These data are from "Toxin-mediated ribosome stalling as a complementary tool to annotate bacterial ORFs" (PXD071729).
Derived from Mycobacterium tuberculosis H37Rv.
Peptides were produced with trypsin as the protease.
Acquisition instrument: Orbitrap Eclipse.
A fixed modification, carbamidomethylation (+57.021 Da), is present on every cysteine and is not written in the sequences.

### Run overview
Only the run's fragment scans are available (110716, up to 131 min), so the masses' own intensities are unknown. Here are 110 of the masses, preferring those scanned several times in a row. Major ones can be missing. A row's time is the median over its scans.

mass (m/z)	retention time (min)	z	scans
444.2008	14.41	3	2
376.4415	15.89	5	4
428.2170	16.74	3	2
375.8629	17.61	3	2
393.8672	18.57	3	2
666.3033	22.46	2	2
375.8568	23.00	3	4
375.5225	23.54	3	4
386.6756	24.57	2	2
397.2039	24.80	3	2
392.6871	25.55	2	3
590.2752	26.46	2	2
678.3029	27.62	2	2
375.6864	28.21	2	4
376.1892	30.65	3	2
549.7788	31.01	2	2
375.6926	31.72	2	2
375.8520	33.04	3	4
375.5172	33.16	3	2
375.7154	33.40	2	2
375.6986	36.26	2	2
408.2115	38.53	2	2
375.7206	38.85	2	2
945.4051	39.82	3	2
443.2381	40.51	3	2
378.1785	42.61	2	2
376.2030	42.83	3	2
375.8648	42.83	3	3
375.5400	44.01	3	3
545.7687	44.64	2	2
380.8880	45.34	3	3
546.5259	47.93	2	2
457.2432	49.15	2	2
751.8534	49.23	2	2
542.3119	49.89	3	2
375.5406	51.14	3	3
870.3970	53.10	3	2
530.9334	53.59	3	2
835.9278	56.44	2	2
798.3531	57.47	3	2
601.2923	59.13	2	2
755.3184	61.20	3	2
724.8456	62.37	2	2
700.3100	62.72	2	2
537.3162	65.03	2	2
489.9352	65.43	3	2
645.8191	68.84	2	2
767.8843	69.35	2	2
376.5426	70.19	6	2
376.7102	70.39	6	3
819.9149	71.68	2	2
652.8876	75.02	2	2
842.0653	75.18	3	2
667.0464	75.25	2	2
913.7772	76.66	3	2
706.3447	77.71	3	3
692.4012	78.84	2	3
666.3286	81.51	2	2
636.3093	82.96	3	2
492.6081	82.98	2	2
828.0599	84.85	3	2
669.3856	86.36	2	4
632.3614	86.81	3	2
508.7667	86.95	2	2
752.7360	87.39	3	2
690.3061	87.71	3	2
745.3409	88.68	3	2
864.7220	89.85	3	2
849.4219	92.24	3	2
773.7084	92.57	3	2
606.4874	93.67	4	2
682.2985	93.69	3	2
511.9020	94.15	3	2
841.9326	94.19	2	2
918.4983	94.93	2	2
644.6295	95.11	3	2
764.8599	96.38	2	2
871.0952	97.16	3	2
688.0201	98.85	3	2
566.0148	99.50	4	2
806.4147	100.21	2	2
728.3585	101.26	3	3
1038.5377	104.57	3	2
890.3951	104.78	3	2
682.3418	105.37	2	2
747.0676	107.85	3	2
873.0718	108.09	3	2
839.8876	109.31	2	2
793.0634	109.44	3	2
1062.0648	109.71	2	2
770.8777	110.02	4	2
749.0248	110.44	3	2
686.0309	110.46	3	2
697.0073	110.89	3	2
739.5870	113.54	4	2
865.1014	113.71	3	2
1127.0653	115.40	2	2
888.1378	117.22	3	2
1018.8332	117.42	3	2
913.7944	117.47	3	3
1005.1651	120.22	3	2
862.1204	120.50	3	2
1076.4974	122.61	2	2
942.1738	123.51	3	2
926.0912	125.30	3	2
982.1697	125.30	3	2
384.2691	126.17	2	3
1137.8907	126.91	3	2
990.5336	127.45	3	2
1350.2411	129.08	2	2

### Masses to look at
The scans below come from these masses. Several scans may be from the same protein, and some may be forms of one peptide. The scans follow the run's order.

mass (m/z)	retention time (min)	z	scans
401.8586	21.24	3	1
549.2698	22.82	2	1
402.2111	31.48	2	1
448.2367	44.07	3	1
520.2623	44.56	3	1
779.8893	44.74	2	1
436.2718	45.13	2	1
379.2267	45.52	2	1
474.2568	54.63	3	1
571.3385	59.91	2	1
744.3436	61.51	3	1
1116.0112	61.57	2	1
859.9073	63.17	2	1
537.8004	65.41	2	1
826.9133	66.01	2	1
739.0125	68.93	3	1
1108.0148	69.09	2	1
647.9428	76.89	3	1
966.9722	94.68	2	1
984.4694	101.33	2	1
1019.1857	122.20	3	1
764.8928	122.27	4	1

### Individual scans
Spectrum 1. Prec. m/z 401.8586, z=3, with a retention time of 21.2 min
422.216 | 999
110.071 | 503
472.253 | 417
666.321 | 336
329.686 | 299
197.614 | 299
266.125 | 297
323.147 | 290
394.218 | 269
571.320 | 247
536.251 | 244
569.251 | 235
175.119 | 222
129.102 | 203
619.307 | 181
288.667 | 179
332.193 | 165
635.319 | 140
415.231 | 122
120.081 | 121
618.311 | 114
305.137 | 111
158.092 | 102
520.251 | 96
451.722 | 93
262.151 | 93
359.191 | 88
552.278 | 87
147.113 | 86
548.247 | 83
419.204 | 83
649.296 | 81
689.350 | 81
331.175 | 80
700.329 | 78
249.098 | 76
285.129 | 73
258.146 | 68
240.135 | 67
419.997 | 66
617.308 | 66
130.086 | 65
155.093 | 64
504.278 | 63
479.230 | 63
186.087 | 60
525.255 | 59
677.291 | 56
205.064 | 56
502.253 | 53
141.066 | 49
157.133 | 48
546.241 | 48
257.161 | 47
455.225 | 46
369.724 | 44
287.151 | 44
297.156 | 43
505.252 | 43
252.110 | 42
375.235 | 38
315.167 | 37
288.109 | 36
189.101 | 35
Fragment annotation: 175.119 y1+; 472.253 y4+; 502.253 b4+; 158.092 y1-NH3+; 455.225 y4-NH3+
Best candidate: M[Oxidation]TRPDNEPAR as its M+1 isotope
Confidence: 30%
Alternatives: something unlisted (70%)

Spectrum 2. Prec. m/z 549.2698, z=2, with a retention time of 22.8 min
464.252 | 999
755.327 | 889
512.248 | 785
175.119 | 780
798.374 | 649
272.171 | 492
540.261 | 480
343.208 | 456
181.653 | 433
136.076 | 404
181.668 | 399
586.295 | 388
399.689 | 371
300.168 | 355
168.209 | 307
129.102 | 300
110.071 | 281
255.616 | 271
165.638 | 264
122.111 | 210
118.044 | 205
Fragment annotation: 175.119 y1+; 343.208 y3+; 586.295 y5+; 798.374 y7+; 399.689 y7++; 300.168 b2+; 512.248 b4+; 755.327 b6+; 272.171 a2+; 540.261 precursor-H2O++
Best candidate: [Acetyl]-TRPDNEPAR
Confidence: 98%

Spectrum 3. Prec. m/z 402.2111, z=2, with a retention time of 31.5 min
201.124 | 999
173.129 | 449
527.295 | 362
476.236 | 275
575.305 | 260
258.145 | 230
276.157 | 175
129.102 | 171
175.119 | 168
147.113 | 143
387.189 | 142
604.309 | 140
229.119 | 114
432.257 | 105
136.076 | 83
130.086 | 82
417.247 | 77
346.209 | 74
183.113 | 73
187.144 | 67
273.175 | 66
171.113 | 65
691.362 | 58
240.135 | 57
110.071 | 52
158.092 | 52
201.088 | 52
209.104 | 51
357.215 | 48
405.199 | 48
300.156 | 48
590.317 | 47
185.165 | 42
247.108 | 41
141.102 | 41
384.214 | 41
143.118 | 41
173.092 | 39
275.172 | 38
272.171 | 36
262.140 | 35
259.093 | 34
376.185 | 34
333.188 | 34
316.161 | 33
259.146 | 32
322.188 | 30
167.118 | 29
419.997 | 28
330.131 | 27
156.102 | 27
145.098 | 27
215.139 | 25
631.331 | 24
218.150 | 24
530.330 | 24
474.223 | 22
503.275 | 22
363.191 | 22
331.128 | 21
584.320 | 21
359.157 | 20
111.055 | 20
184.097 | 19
Fragment annotation: 147.113 y1+; 276.157 y2+; 405.199 y3+; 476.236 y4+; 575.305 y5+; 229.119 b2+; 129.102 y1-H2O+; 130.086 y1-NH3+; 258.145 y2-H2O+; 387.189 y3-H2O+; 201.124 a2+; 143.118 internal VA-CO; 171.113 internal VA; 173.092 internal AE-CO; 201.088 internal AE; 259.093 internal EE; 300.156 internal VAE; 330.131 internal AEE
Best candidate: DLVAEEK
Confidence: 99%

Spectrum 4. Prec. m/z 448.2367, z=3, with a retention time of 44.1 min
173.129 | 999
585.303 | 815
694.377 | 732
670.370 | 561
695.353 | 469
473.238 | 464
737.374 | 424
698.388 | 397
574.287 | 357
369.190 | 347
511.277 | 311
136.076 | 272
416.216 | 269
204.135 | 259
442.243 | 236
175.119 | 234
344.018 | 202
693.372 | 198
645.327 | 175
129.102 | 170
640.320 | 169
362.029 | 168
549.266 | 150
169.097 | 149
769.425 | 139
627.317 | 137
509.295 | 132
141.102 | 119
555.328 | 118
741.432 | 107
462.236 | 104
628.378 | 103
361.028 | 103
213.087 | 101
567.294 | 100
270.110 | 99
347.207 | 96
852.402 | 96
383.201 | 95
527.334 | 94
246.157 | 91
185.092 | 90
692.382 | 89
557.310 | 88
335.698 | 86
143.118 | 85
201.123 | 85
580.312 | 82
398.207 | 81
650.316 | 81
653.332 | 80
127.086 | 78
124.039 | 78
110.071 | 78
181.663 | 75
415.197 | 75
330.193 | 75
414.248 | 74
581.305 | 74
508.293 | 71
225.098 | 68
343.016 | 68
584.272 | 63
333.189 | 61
Fragment annotation: 204.135 y2+; 416.216 y4+; 473.238 y5+; 574.287 y6+; 645.327 y7+; 415.197 b3+; 585.303 b5+; 698.388 b6+; 769.425 b7+; 129.102 y1-H2O+; 398.207 y4-H2O+; 627.317 y7-H2O+; 567.294 b5-H2O+; 557.310 a5+; 741.432 a7+; 270.110 internal GPD
Best candidate: ERELGLATGPDGK
Confidence: 99%
Looks chimeric with: RPSTLDPAVDPEGAHAR, 4+, precursor 447.98. Ions: 175.119 y1+; 246.157 y2+; 442.243 b4+; 511.277 y5+; 555.328 b5+; 640.320 y6+; 737.374 y7+; 852.402 y8+

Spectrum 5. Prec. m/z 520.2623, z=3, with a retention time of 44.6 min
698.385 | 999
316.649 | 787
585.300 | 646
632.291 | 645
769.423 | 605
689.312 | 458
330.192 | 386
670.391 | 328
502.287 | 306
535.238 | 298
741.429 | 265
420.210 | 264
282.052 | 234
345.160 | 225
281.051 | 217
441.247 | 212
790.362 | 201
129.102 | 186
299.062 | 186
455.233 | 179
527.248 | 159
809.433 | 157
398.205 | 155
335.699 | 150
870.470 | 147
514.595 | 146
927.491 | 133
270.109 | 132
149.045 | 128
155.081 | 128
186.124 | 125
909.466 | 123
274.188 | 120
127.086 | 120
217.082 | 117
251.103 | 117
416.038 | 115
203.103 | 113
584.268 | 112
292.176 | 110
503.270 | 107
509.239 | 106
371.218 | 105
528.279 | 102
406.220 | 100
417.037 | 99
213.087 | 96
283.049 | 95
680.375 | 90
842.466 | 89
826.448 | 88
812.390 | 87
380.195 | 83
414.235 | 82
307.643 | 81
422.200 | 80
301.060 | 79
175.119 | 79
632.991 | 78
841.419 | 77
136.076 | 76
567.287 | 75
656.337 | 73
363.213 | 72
Relative to scan 4, the neutral mass is about 216.08 Da heavier. Shared peaks include scan 4's b5+, b6+ and b7+. Moved by the same mass: that scan's y2+ to 420.210 (y4+ here), y4+ to 632.291 (y6+ here), y5+ to 689.312 (y7+ here), y6+ to 790.362 (y8+ here).
Fragment annotation: 420.210 y4+; 535.238 y5+; 632.291 y6+; 316.649 y6++; 689.312 y7+; 345.160 y7++; 790.362 y8+; 528.279 b4+; 585.300 b5+; 698.385 b6+; 769.423 b7+; 870.470 b8+; 927.491 b9+; 217.082 y2-H2O+; 307.643 y6-H2O++; 422.200 y9-H2O++; 567.287 b5-H2O+; 680.375 b6-H2O+; 670.391 a6+; 741.429 a7+; 127.086 internal GP-CO; 155.081 internal GP; 186.124 internal GK; 213.087 internal PD; 270.109 internal GPD; 398.205 internal PDGK; 527.248 internal PDGKE
Best candidate: ERELGLATGPDGKES
Confidence: 99%

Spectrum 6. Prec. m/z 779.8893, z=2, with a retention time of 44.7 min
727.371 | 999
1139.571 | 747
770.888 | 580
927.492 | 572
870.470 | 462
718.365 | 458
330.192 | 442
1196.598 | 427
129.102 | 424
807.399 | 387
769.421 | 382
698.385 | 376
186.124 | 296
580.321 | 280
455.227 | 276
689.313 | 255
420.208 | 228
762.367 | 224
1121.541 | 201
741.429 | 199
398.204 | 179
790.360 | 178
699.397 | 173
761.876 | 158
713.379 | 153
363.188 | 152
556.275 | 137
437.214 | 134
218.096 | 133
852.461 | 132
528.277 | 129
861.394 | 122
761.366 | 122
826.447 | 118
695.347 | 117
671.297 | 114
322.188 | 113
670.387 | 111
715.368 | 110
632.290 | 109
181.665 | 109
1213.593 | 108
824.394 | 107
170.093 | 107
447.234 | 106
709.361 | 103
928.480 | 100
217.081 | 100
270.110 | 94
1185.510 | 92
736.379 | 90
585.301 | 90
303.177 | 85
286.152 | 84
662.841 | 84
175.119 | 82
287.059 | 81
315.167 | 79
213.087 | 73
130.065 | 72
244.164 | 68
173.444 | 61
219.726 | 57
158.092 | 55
The same neutral mass as scan 5, at another charge and at about the same time. The peaks in common include scan 5's b6+, b7+, b8+, b9+, y4+, y6+, y7+ and y8+.
Fragment annotation: 363.188 y3+; 420.208 y4+; 632.290 y6+; 689.313 y7+; 790.360 y8+; 861.394 y9+; 715.368 y14++; 286.152 b2+; 528.277 b4+; 585.301 b5+; 698.385 b6+; 769.421 b7+; 870.470 b8+; 927.492 b9+; 1139.571 b11+; 1196.598 b12+; 662.841 b13++; 727.371 b14++; 217.081 y2-H2O+; 671.297 y7-H2O+; 852.461 b8-H2O+; 718.365 b14-H2O++; 670.387 a6+; 741.429 a7+; 770.888 precursor-H2O++; 186.124 internal GK; 213.087 internal PD; 270.110 internal GPD; 315.167 internal GKE; 398.204 internal PDGK
Best candidate: ERELGLATGPDGKES
Confidence: 99%

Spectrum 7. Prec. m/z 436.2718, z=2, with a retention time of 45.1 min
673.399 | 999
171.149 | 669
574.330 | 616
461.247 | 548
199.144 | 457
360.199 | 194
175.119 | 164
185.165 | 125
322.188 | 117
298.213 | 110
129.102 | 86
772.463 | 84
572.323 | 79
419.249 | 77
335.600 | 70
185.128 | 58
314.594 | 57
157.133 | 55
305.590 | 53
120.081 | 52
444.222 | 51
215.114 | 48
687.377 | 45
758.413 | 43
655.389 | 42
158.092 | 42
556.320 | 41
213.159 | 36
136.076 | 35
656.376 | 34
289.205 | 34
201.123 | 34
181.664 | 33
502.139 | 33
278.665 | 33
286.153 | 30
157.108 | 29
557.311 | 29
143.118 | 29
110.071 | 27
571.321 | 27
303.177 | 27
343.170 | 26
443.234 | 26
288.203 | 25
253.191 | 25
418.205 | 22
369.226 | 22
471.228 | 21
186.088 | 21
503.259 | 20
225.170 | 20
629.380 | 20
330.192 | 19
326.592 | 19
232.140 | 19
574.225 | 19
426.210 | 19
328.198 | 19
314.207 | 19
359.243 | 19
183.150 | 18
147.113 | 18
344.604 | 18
Fragment annotation: 175.119 y1+; 232.140 y2+; 303.177 y3+; 360.199 y4+; 461.247 y5+; 574.330 y6+; 673.399 y7+; 772.463 y8+; 199.144 b2+; 298.213 b3+; 157.108 y1-H2O+; 158.092 y1-NH3+; 215.114 y2-NH3+; 286.153 y3-NH3+; 343.170 y4-NH3+; 443.234 y5-H2O+; 444.222 y5-NH3+; 556.320 y6-H2O+; 278.665 y6-H2O++; 655.389 y7-H2O+; 656.376 y7-NH3+; 328.198 y7-H2O++; 171.149 a2+; 185.165 internal VL-CO; 186.088 internal GAG; 213.159 internal VL; 314.207 internal VLT
Best candidate: VVVLTGAGR
Confidence: 99%

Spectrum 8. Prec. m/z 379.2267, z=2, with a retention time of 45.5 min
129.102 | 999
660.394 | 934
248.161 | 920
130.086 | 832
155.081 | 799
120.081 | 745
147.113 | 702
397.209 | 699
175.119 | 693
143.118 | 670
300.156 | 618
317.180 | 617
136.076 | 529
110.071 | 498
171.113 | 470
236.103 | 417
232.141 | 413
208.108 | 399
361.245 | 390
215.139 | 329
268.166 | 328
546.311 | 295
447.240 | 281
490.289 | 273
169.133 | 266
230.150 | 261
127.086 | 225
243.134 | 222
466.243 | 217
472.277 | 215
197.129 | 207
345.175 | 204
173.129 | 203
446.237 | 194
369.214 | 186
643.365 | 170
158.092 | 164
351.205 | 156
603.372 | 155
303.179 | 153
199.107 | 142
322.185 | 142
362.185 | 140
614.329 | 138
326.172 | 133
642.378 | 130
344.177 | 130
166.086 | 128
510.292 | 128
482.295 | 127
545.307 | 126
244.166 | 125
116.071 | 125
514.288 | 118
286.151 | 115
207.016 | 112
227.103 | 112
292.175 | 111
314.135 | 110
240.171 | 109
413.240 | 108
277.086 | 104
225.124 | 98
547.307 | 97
Fragment annotation: 147.113 y1+; 248.161 y2+; 361.245 y3+; 490.289 y4+; 603.372 y5+; 660.394 y6+; 155.081 b2+; 268.166 b3+; 397.209 b4+; 510.292 b5+; 129.102 y1-H2O+; 130.086 y1-NH3+; 230.150 y2-H2O+; 472.277 y4-H2O+; 642.378 y6-H2O+; 643.365 y6-NH3+; 322.185 y6-NH3++; 127.086 a2+; 240.171 a3+; 369.214 a4+; 482.295 a5+; 300.156 internal GIE; 413.240 internal GIEL
Best candidate: PGIELTK
Confidence: 99%

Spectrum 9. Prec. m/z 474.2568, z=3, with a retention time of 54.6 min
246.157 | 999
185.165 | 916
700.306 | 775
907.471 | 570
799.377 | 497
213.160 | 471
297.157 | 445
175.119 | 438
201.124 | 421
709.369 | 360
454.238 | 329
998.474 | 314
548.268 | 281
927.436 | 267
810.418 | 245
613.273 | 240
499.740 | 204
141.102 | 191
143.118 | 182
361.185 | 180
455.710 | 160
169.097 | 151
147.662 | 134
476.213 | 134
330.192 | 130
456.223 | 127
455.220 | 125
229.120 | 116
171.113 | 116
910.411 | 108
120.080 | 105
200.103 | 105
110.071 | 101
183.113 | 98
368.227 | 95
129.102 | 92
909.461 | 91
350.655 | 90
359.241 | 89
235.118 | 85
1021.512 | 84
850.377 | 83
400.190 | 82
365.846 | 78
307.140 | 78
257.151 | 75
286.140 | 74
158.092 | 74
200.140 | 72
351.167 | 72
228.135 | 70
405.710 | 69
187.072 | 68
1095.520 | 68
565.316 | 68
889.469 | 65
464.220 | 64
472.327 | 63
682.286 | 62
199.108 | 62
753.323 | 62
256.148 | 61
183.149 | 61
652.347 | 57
Fragment annotation: 175.119 y1+; 246.157 y2+; 361.185 y3+; 476.213 y4+; 613.273 y5+; 307.140 y5++; 700.306 y6+; 350.655 y6++; 799.377 y7+; 400.190 y7++; 927.436 y8+; 464.220 y8++; 998.474 y9+; 499.740 y9++; 1095.520 y10+; 548.268 y10++; 365.846 y10+++; 213.160 b2+; 158.092 y1-NH3+; 682.286 y6-H2O+; 910.411 y8-NH3+; 455.220 y8-H2O++; 455.710 y8-NH3++; 652.347 y12-H2O++; 185.165 a2+; 141.102 internal PA-CO; 169.097 internal PA; 187.072 internal DA; 200.103 internal AQ; 200.140 internal QV-CO; 228.135 internal QV; 297.157 internal PAQ; 110.071 imm H
Best candidate: VLLPAQVSHDDAR
Confidence: 99%
Looks chimeric with: VEGLNPTGSFKDR, 3+, precursor 473.91. Ions: 229.120 b2+; 286.140 b3+; 565.316 y4+; 709.369 y6+; 810.418 y7+; 907.471 y8+; 1021.512 y9+

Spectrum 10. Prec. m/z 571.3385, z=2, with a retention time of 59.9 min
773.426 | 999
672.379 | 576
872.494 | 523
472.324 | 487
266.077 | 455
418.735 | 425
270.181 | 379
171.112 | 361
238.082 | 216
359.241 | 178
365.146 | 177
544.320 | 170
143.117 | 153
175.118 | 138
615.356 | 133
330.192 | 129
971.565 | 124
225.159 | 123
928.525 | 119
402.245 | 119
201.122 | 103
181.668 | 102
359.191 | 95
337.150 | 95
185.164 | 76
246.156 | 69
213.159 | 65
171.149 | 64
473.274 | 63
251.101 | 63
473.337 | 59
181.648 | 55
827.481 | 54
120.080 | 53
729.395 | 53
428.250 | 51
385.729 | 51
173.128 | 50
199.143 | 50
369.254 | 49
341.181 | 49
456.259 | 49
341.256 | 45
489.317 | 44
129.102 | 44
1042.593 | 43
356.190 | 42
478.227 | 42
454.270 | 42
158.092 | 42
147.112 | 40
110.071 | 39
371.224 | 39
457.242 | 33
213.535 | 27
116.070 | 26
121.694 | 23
Fragment annotation: 175.118 y1+; 402.245 y4+; 544.320 y6+; 615.356 y7+; 672.379 y8+; 773.426 y9+; 872.494 y10+; 971.565 y11+; 1042.593 y12+; 171.112 b2+; 270.181 b3+; 369.254 b4+; 158.092 y1-NH3+; 456.259 y5-NH3+; 143.117 a2+; 341.256 a4+; 171.149 internal VV-CO; 173.128 internal VT-CO; 199.143 internal VV; 201.122 internal VT
Best candidate: VAVVTGAAAGLGR
Confidence: 99%

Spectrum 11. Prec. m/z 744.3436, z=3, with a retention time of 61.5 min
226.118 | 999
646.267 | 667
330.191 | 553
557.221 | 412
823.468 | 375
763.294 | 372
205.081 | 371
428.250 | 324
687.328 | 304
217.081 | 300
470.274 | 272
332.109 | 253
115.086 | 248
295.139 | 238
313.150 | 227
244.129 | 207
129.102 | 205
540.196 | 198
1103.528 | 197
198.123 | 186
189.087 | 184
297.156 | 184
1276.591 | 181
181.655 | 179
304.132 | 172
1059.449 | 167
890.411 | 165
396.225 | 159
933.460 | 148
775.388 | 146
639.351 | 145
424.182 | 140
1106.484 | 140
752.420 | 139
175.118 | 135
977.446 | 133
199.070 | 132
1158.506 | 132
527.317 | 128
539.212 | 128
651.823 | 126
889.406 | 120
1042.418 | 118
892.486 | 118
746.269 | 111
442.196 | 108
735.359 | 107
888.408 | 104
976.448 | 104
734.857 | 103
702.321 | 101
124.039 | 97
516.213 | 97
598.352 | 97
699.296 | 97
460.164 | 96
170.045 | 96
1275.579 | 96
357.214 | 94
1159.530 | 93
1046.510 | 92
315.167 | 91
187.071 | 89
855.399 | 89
Fragment annotation: 205.081 y2+; 646.267 y6+; 304.132 b3+; 763.294 b7+; 1158.506 b11+; 187.071 y2-H2O+; 699.296 y7-H2O+; 516.213 b5-H2O+; 746.269 b7-NH3+; 1042.418 b10-NH3+; 129.102 a2+; 295.139 internal PQS-H2O; 297.156 internal PQA; 313.150 internal PQS; 332.109 internal SED; 357.214 internal KDL; 396.225 internal PQAV; 428.250 internal KDLA; 442.196 internal PQSE; 460.164 internal TEND; 557.221 internal PQSED
Best candidate: VGM[Oxidation]TENDPQAVKDLAPQSEDA
Confidence: 90%

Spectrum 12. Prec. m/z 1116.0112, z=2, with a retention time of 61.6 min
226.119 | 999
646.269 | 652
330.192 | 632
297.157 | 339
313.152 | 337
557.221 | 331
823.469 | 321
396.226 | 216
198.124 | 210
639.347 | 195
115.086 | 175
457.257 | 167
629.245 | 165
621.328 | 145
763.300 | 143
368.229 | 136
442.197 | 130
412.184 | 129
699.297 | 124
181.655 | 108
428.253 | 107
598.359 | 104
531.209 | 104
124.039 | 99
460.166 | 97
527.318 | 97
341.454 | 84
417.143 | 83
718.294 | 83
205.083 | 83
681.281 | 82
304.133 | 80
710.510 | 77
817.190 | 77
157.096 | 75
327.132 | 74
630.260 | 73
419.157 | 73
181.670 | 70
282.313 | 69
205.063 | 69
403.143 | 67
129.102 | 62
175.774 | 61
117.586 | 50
The same neutral mass as scan 11, in a different charge state and at about the same time. The peaks in common include that scan's b3+, b7+, y2+ and y6+.
Fragment annotation: 205.083 y2+; 646.269 y6+; 157.096 b2+; 304.133 b3+; 763.300 b7+; 403.143 y4-H2O+; 531.209 y5-H2O+; 629.245 y6-NH3+; 699.297 y7-H2O+; 630.260 b6-H2O+; 129.102 a2+; 297.157 internal PQA; 313.152 internal PQS; 327.132 internal NDP; 396.226 internal PQAV; 412.184 internal DPQA; 428.253 internal KDLA; 442.197 internal PQSE; 460.166 internal TEND; 557.221 internal PQSED; 639.347 internal PQAVKD
Best candidate: VGM[Oxidation]TENDPQAVKDLAPQSEDA
Confidence: 90%

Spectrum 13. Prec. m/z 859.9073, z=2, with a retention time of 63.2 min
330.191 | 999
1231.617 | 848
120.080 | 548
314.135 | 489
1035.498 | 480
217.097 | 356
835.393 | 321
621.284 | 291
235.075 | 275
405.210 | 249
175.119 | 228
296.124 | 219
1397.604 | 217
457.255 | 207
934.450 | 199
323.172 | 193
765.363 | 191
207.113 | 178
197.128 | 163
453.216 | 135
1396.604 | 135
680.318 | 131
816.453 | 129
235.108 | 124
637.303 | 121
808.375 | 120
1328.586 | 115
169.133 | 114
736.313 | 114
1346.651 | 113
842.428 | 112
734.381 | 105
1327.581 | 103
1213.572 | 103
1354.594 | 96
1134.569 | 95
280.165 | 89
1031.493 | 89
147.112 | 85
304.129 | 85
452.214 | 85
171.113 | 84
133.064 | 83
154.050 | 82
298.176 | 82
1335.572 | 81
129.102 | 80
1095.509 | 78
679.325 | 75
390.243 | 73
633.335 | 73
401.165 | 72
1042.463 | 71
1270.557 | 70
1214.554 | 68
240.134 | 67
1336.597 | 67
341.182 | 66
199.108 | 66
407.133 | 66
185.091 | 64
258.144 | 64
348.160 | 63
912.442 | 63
Fragment annotation: 175.119 y1+; 405.210 y3+; 621.284 y5+; 736.313 y6+; 934.450 y8+; 1035.498 y9+; 1134.569 y10+; 1231.617 y11+; 1346.651 y12+; 280.165 internal PVT-H2O; 296.124 internal PTD-H2O; 298.176 internal PVT; 314.135 internal PTD; 401.165 internal SPTD
Best candidate: SSPTDPVTVVDTDTER
Confidence: 99%

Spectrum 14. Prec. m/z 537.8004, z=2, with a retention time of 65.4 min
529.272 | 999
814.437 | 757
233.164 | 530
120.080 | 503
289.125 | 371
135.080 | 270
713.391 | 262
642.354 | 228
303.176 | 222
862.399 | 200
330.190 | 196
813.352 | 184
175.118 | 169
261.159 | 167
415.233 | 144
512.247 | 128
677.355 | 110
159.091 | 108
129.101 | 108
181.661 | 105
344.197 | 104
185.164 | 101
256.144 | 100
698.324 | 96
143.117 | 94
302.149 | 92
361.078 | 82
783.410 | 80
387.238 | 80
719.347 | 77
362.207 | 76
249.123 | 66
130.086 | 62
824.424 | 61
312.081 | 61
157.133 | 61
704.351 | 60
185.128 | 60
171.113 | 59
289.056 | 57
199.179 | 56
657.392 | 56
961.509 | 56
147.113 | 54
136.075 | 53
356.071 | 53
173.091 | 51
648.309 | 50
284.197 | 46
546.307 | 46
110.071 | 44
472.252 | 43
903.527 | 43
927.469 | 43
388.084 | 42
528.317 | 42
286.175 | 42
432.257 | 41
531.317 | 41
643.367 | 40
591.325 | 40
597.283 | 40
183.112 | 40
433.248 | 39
Fragment annotation: 175.118 y1+; 303.176 y2+; 529.272 y4+; 642.354 y5+; 713.391 y6+; 814.437 y7+; 961.509 y8+; 261.159 b2+; 362.207 b3+; 512.247 y4-NH3+; 472.252 y8-H2O++; 344.197 b3-H2O+; 415.233 b4-H2O+; 528.317 b5-H2O+; 233.164 a2+; 157.133 internal AI-CO; 173.091 internal TA; 185.128 internal AI; 249.123 internal FT; 286.175 internal TAI; 120.080 imm F
Best candidate: LFTAIPEQR
Confidence: 99%

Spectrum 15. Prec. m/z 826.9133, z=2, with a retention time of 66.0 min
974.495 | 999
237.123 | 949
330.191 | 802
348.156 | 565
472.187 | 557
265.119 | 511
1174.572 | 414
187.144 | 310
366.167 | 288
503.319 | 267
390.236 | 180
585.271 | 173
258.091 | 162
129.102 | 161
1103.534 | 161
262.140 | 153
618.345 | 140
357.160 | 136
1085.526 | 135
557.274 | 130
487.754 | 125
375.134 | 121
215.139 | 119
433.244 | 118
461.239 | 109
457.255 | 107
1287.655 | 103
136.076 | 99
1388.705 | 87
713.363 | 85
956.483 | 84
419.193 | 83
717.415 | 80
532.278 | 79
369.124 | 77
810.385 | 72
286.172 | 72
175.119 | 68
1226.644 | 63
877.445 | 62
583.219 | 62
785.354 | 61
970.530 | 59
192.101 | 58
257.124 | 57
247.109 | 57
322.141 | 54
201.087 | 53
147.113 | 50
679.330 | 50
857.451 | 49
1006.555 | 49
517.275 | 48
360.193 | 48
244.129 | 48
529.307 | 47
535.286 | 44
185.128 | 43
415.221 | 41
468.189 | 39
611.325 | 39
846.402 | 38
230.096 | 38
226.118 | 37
Fragment annotation: 147.113 y1+; 262.140 y2+; 390.236 y3+; 503.319 y4+; 618.345 y5+; 717.415 y6+; 877.445 y7+; 974.495 y8+; 487.754 y8++; 1103.534 y9+; 1174.572 y10+; 1287.655 y11+; 1388.705 y12+; 265.119 b2+; 366.167 b3+; 679.330 b6+; 129.102 y1-H2O+; 244.129 y2-H2O+; 956.483 y8-H2O+; 1085.526 y9-H2O+; 247.109 b2-H2O+; 348.156 b3-H2O+; 461.239 b4-H2O+; 532.278 b5-H2O+; 237.123 a2+; 185.128 internal IA; 187.144 internal TI-CO; 201.087 internal AE; 215.139 internal TI; 230.096 internal PC-CO; 258.091 internal PC; 357.160 internal PCV; 375.134 internal CVD; 415.221 internal TIAE; 472.187 internal PCVD; 585.271 internal PCVDI; 713.363 internal PCVDIK; 136.076 imm Y
Best candidate: TYTIAEPCVDIKDK
Confidence: 99%

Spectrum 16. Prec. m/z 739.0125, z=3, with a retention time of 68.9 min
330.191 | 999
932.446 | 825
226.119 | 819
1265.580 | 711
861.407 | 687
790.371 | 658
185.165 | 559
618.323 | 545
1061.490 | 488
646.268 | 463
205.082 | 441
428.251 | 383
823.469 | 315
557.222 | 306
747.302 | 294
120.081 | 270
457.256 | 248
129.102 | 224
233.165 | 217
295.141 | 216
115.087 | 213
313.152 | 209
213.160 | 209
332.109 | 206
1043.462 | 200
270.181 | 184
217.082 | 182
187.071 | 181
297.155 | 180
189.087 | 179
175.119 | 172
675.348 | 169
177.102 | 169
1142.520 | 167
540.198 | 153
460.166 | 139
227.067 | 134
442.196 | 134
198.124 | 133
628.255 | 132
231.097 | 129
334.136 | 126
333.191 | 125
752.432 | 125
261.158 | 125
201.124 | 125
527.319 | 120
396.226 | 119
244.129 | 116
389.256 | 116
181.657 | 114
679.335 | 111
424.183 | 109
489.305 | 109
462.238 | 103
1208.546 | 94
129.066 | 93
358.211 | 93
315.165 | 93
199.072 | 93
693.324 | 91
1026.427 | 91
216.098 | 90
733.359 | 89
Against scan 12, this peptide measures about 15.99 Da lighter. Shared peaks include that scan's y2+ and y6+. Shifted by that mass: that scan's b7+ to 747.302.
Fragment annotation: 205.082 y2+; 646.268 y6+; 747.302 b7+; 1043.462 b10+; 1142.520 b11+; 693.324 b13++; 187.071 y2-H2O+; 628.255 y6-H2O+; 1026.427 b10-NH3+; 932.446 b18-H2O++; 129.102 a2+
Best candidate: VGMTENDPQAVKDLAPQSEDA
Confidence: 90%

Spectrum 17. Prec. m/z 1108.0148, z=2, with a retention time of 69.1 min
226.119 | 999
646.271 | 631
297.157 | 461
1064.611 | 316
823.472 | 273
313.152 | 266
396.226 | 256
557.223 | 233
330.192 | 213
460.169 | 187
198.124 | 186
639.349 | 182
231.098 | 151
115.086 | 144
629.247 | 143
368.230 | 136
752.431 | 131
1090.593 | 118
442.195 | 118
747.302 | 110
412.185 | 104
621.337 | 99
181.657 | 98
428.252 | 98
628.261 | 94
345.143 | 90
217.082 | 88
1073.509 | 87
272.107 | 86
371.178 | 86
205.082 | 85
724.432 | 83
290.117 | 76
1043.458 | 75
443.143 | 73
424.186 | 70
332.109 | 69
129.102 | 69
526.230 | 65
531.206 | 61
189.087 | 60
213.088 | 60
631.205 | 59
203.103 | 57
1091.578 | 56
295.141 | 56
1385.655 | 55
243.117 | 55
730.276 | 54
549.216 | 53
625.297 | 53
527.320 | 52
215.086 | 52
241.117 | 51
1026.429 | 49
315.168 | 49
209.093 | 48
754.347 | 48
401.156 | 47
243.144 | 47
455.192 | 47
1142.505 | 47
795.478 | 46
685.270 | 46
The same neutral mass as scan 16, at another charge and at about the same time. The peaks in common include that scan's b7+, b10+, b11+, y2+ and y6+.
Fragment annotation: 205.082 y2+; 549.216 y5+; 646.271 y6+; 1073.509 y10+; 747.302 b7+; 1043.458 b10+; 1142.505 b11+; 1385.655 b13+; 531.206 y5-H2O+; 628.261 y6-H2O+; 629.247 y6-NH3+; 371.178 b4-H2O+; 730.276 b7-NH3+; 1026.429 b10-NH3+; 129.102 a2+; 272.107 internal GMT-H2O; 290.117 internal GMT; 295.141 internal PQS-H2O; 297.157 internal PQA; 313.152 internal PQS; 332.109 internal SED; 345.143 internal TEN; 396.226 internal PQAV; 412.185 internal DPQA; 428.252 internal KDLA; 442.195 internal PQSE; 455.192 internal NDPQ; 460.169 internal TEND; 557.223 internal PQSED; 639.349 internal PQAVKD
Best candidate: VGMTENDPQAVKDLAPQSEDA
Confidence: 90%

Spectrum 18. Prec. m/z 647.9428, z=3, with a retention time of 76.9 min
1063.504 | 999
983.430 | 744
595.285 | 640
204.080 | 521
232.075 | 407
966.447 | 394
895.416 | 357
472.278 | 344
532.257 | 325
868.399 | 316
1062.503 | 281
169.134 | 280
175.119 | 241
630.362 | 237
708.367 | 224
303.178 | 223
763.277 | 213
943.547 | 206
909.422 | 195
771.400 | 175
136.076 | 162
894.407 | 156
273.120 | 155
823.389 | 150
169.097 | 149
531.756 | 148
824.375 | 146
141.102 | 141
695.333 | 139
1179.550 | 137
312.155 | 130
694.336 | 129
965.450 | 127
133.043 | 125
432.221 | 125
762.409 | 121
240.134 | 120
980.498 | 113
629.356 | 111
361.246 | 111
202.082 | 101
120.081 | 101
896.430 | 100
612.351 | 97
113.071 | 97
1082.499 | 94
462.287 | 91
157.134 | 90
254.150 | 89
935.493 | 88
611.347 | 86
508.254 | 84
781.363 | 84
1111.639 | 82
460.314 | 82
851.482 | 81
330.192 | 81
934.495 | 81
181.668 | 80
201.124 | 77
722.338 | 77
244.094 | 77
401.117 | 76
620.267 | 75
Fragment annotation: 175.119 y1+; 303.178 y3+; 432.221 y4+; 595.285 y5+; 708.367 y6+; 868.399 y7+; 983.430 y8+; 1082.499 y9+; 1179.550 y10+; 232.075 b2+; 763.277 b6+; 204.080 a2+; 312.155 internal PVD; 133.043 imm C(cam); 136.076 imm Y
Best candidate: ACIEECPVDCIYEGAR
Confidence: 99%
Looks chimeric with: CAPAAEWFGER, 2+, precursor 647.29. Ions: 508.254 y4+; 694.336 y5+; 894.407 y7+; 965.450 y8+; 1062.503 y9+

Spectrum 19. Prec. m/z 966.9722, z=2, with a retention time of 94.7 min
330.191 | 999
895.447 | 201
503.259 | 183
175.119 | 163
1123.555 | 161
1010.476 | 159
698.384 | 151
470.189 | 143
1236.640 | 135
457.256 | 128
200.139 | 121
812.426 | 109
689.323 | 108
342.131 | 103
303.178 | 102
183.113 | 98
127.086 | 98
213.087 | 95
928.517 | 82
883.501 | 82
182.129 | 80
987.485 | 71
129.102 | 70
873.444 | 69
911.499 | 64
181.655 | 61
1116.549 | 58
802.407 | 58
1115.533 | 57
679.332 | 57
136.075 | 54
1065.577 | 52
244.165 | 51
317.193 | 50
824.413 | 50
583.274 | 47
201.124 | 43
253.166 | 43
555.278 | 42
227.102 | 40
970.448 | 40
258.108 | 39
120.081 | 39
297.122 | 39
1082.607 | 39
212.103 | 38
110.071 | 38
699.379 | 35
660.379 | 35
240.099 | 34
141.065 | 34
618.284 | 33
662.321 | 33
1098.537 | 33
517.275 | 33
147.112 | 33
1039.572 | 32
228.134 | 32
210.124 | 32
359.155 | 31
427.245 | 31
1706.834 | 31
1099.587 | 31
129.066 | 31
Fragment annotation: 175.119 y1+; 317.193 y3+; 824.413 y7+; 895.447 y8+; 1010.476 y9+; 1123.555 y10+; 1236.640 y11+; 228.134 b2+; 210.124 b2-H2O+; 200.139 a2+; 342.131 internal PDE; 470.189 internal PDEQ; 583.274 internal PDEQL; 136.075 imm Y
Best candidate: QVPDEQLLDACYAIAAR
Confidence: 90%

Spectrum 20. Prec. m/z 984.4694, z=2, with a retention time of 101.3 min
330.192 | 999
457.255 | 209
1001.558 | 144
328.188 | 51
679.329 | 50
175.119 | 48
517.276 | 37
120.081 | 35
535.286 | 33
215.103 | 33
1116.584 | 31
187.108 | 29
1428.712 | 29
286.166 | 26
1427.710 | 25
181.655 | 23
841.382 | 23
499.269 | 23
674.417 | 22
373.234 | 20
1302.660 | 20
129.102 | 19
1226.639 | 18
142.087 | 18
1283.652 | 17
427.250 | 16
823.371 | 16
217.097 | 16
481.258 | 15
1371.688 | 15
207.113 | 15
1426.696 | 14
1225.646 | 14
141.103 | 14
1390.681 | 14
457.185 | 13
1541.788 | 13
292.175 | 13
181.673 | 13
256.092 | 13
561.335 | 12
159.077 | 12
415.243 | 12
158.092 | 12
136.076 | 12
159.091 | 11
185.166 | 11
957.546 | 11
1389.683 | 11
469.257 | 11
Fragment annotation: 175.119 y1+; 561.335 y5+; 674.417 y6+; 1001.558 y9+; 1116.584 y10+; 1302.660 y11+; 1389.683 y12+; 158.092 y1-NH3+; 1371.688 y12-H2O+; 217.097 b2-H2O+; 207.113 a2+; 120.081 imm F; 159.091 imm W; 1390.681 y12+ iso1
Best candidate: FSADGTSWDPTELTATLR
Confidence: 90%

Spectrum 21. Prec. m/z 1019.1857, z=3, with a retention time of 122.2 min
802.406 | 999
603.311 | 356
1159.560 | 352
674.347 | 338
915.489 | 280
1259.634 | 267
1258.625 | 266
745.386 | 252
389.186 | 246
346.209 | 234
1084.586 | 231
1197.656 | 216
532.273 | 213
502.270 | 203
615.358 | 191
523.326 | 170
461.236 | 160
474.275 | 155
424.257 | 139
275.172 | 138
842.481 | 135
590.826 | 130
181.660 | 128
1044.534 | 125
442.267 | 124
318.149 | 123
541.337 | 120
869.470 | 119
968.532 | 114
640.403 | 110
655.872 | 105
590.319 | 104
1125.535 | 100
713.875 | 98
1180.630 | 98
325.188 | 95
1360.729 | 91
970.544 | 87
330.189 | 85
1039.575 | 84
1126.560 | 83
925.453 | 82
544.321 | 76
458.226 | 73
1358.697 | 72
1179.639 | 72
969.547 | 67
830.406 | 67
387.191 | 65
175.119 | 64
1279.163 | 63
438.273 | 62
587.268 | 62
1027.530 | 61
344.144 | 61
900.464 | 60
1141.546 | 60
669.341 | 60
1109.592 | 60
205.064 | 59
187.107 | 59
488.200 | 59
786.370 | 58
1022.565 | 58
Fragment annotation: 275.172 y3+; 346.209 y4+; 461.236 y5+; 532.273 y6+; 603.311 y7+; 674.347 y8+; 745.386 y9+; 802.406 y10+; 915.489 y11+; 1044.534 y12+; 1159.560 y13+; 1258.625 y14+; 442.267 b5+; 541.337 b6+; 640.403 b7+; 869.470 b9+; 1039.575 b11+; 1197.656 b13+; 1141.546 y13-H2O+; 325.188 b4-H2O+; 424.257 b5-H2O+; 523.326 b6-H2O+; 1109.592 b12-NH3+; 1179.639 b13-H2O+; 1180.630 b13-NH3+; 344.144 internal VDE; 387.191 internal SALD; 1259.634 y14+ iso1
Best candidate: LGATVVVNDVASALDASDVVDEIGAAAADAGAK
Confidence: 99%
Looks chimeric with: M[Oxidation]GLAIPGTNWIGQAAEAYLNQNIAQQLR, 3+, precursor 1019.86. Ions: 175.119 y1+; 205.064 b2+; 318.149 b3+; 389.186 b4+; 502.270 b5+; 544.321 y4+; 615.358 y5+; 842.481 y7+; 970.544 y8+; 1084.586 y9+; 1360.729 y11+

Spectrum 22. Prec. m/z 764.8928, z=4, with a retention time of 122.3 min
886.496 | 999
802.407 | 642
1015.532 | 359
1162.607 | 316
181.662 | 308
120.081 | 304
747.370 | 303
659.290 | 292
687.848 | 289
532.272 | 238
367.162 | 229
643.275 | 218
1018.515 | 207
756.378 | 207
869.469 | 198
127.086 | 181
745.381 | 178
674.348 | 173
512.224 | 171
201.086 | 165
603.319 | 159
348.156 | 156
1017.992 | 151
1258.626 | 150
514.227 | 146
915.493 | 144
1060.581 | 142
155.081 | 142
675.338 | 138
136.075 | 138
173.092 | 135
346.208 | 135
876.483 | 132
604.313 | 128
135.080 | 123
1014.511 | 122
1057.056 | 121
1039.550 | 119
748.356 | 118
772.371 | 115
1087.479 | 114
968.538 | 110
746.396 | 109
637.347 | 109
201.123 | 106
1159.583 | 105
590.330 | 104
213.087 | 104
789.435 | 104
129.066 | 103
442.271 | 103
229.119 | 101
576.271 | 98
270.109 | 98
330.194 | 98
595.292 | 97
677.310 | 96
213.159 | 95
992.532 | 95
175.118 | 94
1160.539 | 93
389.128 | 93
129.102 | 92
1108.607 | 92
Fragment annotation: 346.208 y4+; 532.272 y6+; 603.319 y7+; 674.348 y8+; 745.381 y9+; 802.407 y10+; 915.493 y11+; 1258.626 y14+; 442.271 b5+; 869.469 b9+; 968.538 b10+; 129.102 y1-H2O+; 201.123 y2-NH3+; 1108.607 b12-H2O+; 389.128 internal DASD
Best candidate: LGATVVVNDVASALDASDVVDEIGAAAADAGAK as its M+1 isotope
Confidence: 90%

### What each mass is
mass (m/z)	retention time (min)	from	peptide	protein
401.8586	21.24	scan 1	M[Oxidation]TRPDNEPAR as its M+1 isotope (only a guess)	suhB, if the peptide is right
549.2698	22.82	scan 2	[Acetyl]-TRPDNEPAR	suhB
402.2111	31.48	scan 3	DLVAEEK	Rv0898c
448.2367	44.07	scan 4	ERELGLATGPDGK	rpmC
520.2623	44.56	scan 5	ERELGLATGPDGKES	rpmC
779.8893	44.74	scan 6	ERELGLATGPDGKES	rpmC
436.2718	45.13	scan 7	VVVLTGAGR	echA12
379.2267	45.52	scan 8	PGIELTK	echA12
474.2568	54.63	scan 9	VLLPAQVSHDDAR	thrB
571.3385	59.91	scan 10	VAVVTGAAAGLGR	chsB1
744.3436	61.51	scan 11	VGM[Oxidation]TENDPQAVKDLAPQSEDA	fdxC
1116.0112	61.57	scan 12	VGM[Oxidation]TENDPQAVKDLAPQSEDA	fdxC
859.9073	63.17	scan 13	SSPTDPVTVVDTDTER	suhB
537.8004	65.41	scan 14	LFTAIPEQR	thrB
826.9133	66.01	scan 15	TYTIAEPCVDIKDK	fdxC
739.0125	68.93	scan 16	VGMTENDPQAVKDLAPQSEDA	fdxC
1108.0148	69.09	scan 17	VGMTENDPQAVKDLAPQSEDA	fdxC
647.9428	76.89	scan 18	ACIEECPVDCIYEGAR	fdxC
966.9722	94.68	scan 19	QVPDEQLLDACYAIAAR	echA12
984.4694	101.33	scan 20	FSADGTSWDPTELTATLR	chsB1
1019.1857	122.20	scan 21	LGATVVVNDVASALDASDVVDEIGAAAADAGAK	chsB1
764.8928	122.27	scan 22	LGATVVVNDVASALDASDVVDEIGAAAADAGAK as its M+1 isotope	chsB1

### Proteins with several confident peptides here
- Scans 2 and 13: 2 peptides of Inositol-1-monophosphatase SuhB (suhB, P9WKI9). These scans cover residues 2-10 and 50-65 of its 290 residues. Scan 1 may belong here too.
- Scans 4, 5 and 6: 2 peptides of Large ribosomal subunit protein uL29 (rpmC, P9WHA7). These scans cover residues 63-77 of its 77 residues.
- Scans 7, 8 and 19: 3 peptides of Probable enoyl-CoA hydratase EchA12 (echA12, P9WNN7). These scans cover residues 66-74, 204-220 and 227-233 of its 285 residues.
- Scans 9 and 14: 2 peptides of Homoserine kinase (thrB, P9WKE7). These scans cover residues 182-190 and 198-210 of its 316 residues.
- Scans 10, 20, 21 and 22: 3 peptides of Hydroxyacyl-CoA dehydrogenase ChsB1 (chsB1, O53547). These scans cover residues 22-34, 43-75 and 280-297 of its 317 residues.
- Scans 11, 12, 15, 16, 17 and 18: 3 peptides of Ferredoxin (fdxC, O50433). These scans cover residues 2-31 and 88-108 of its 108 residues.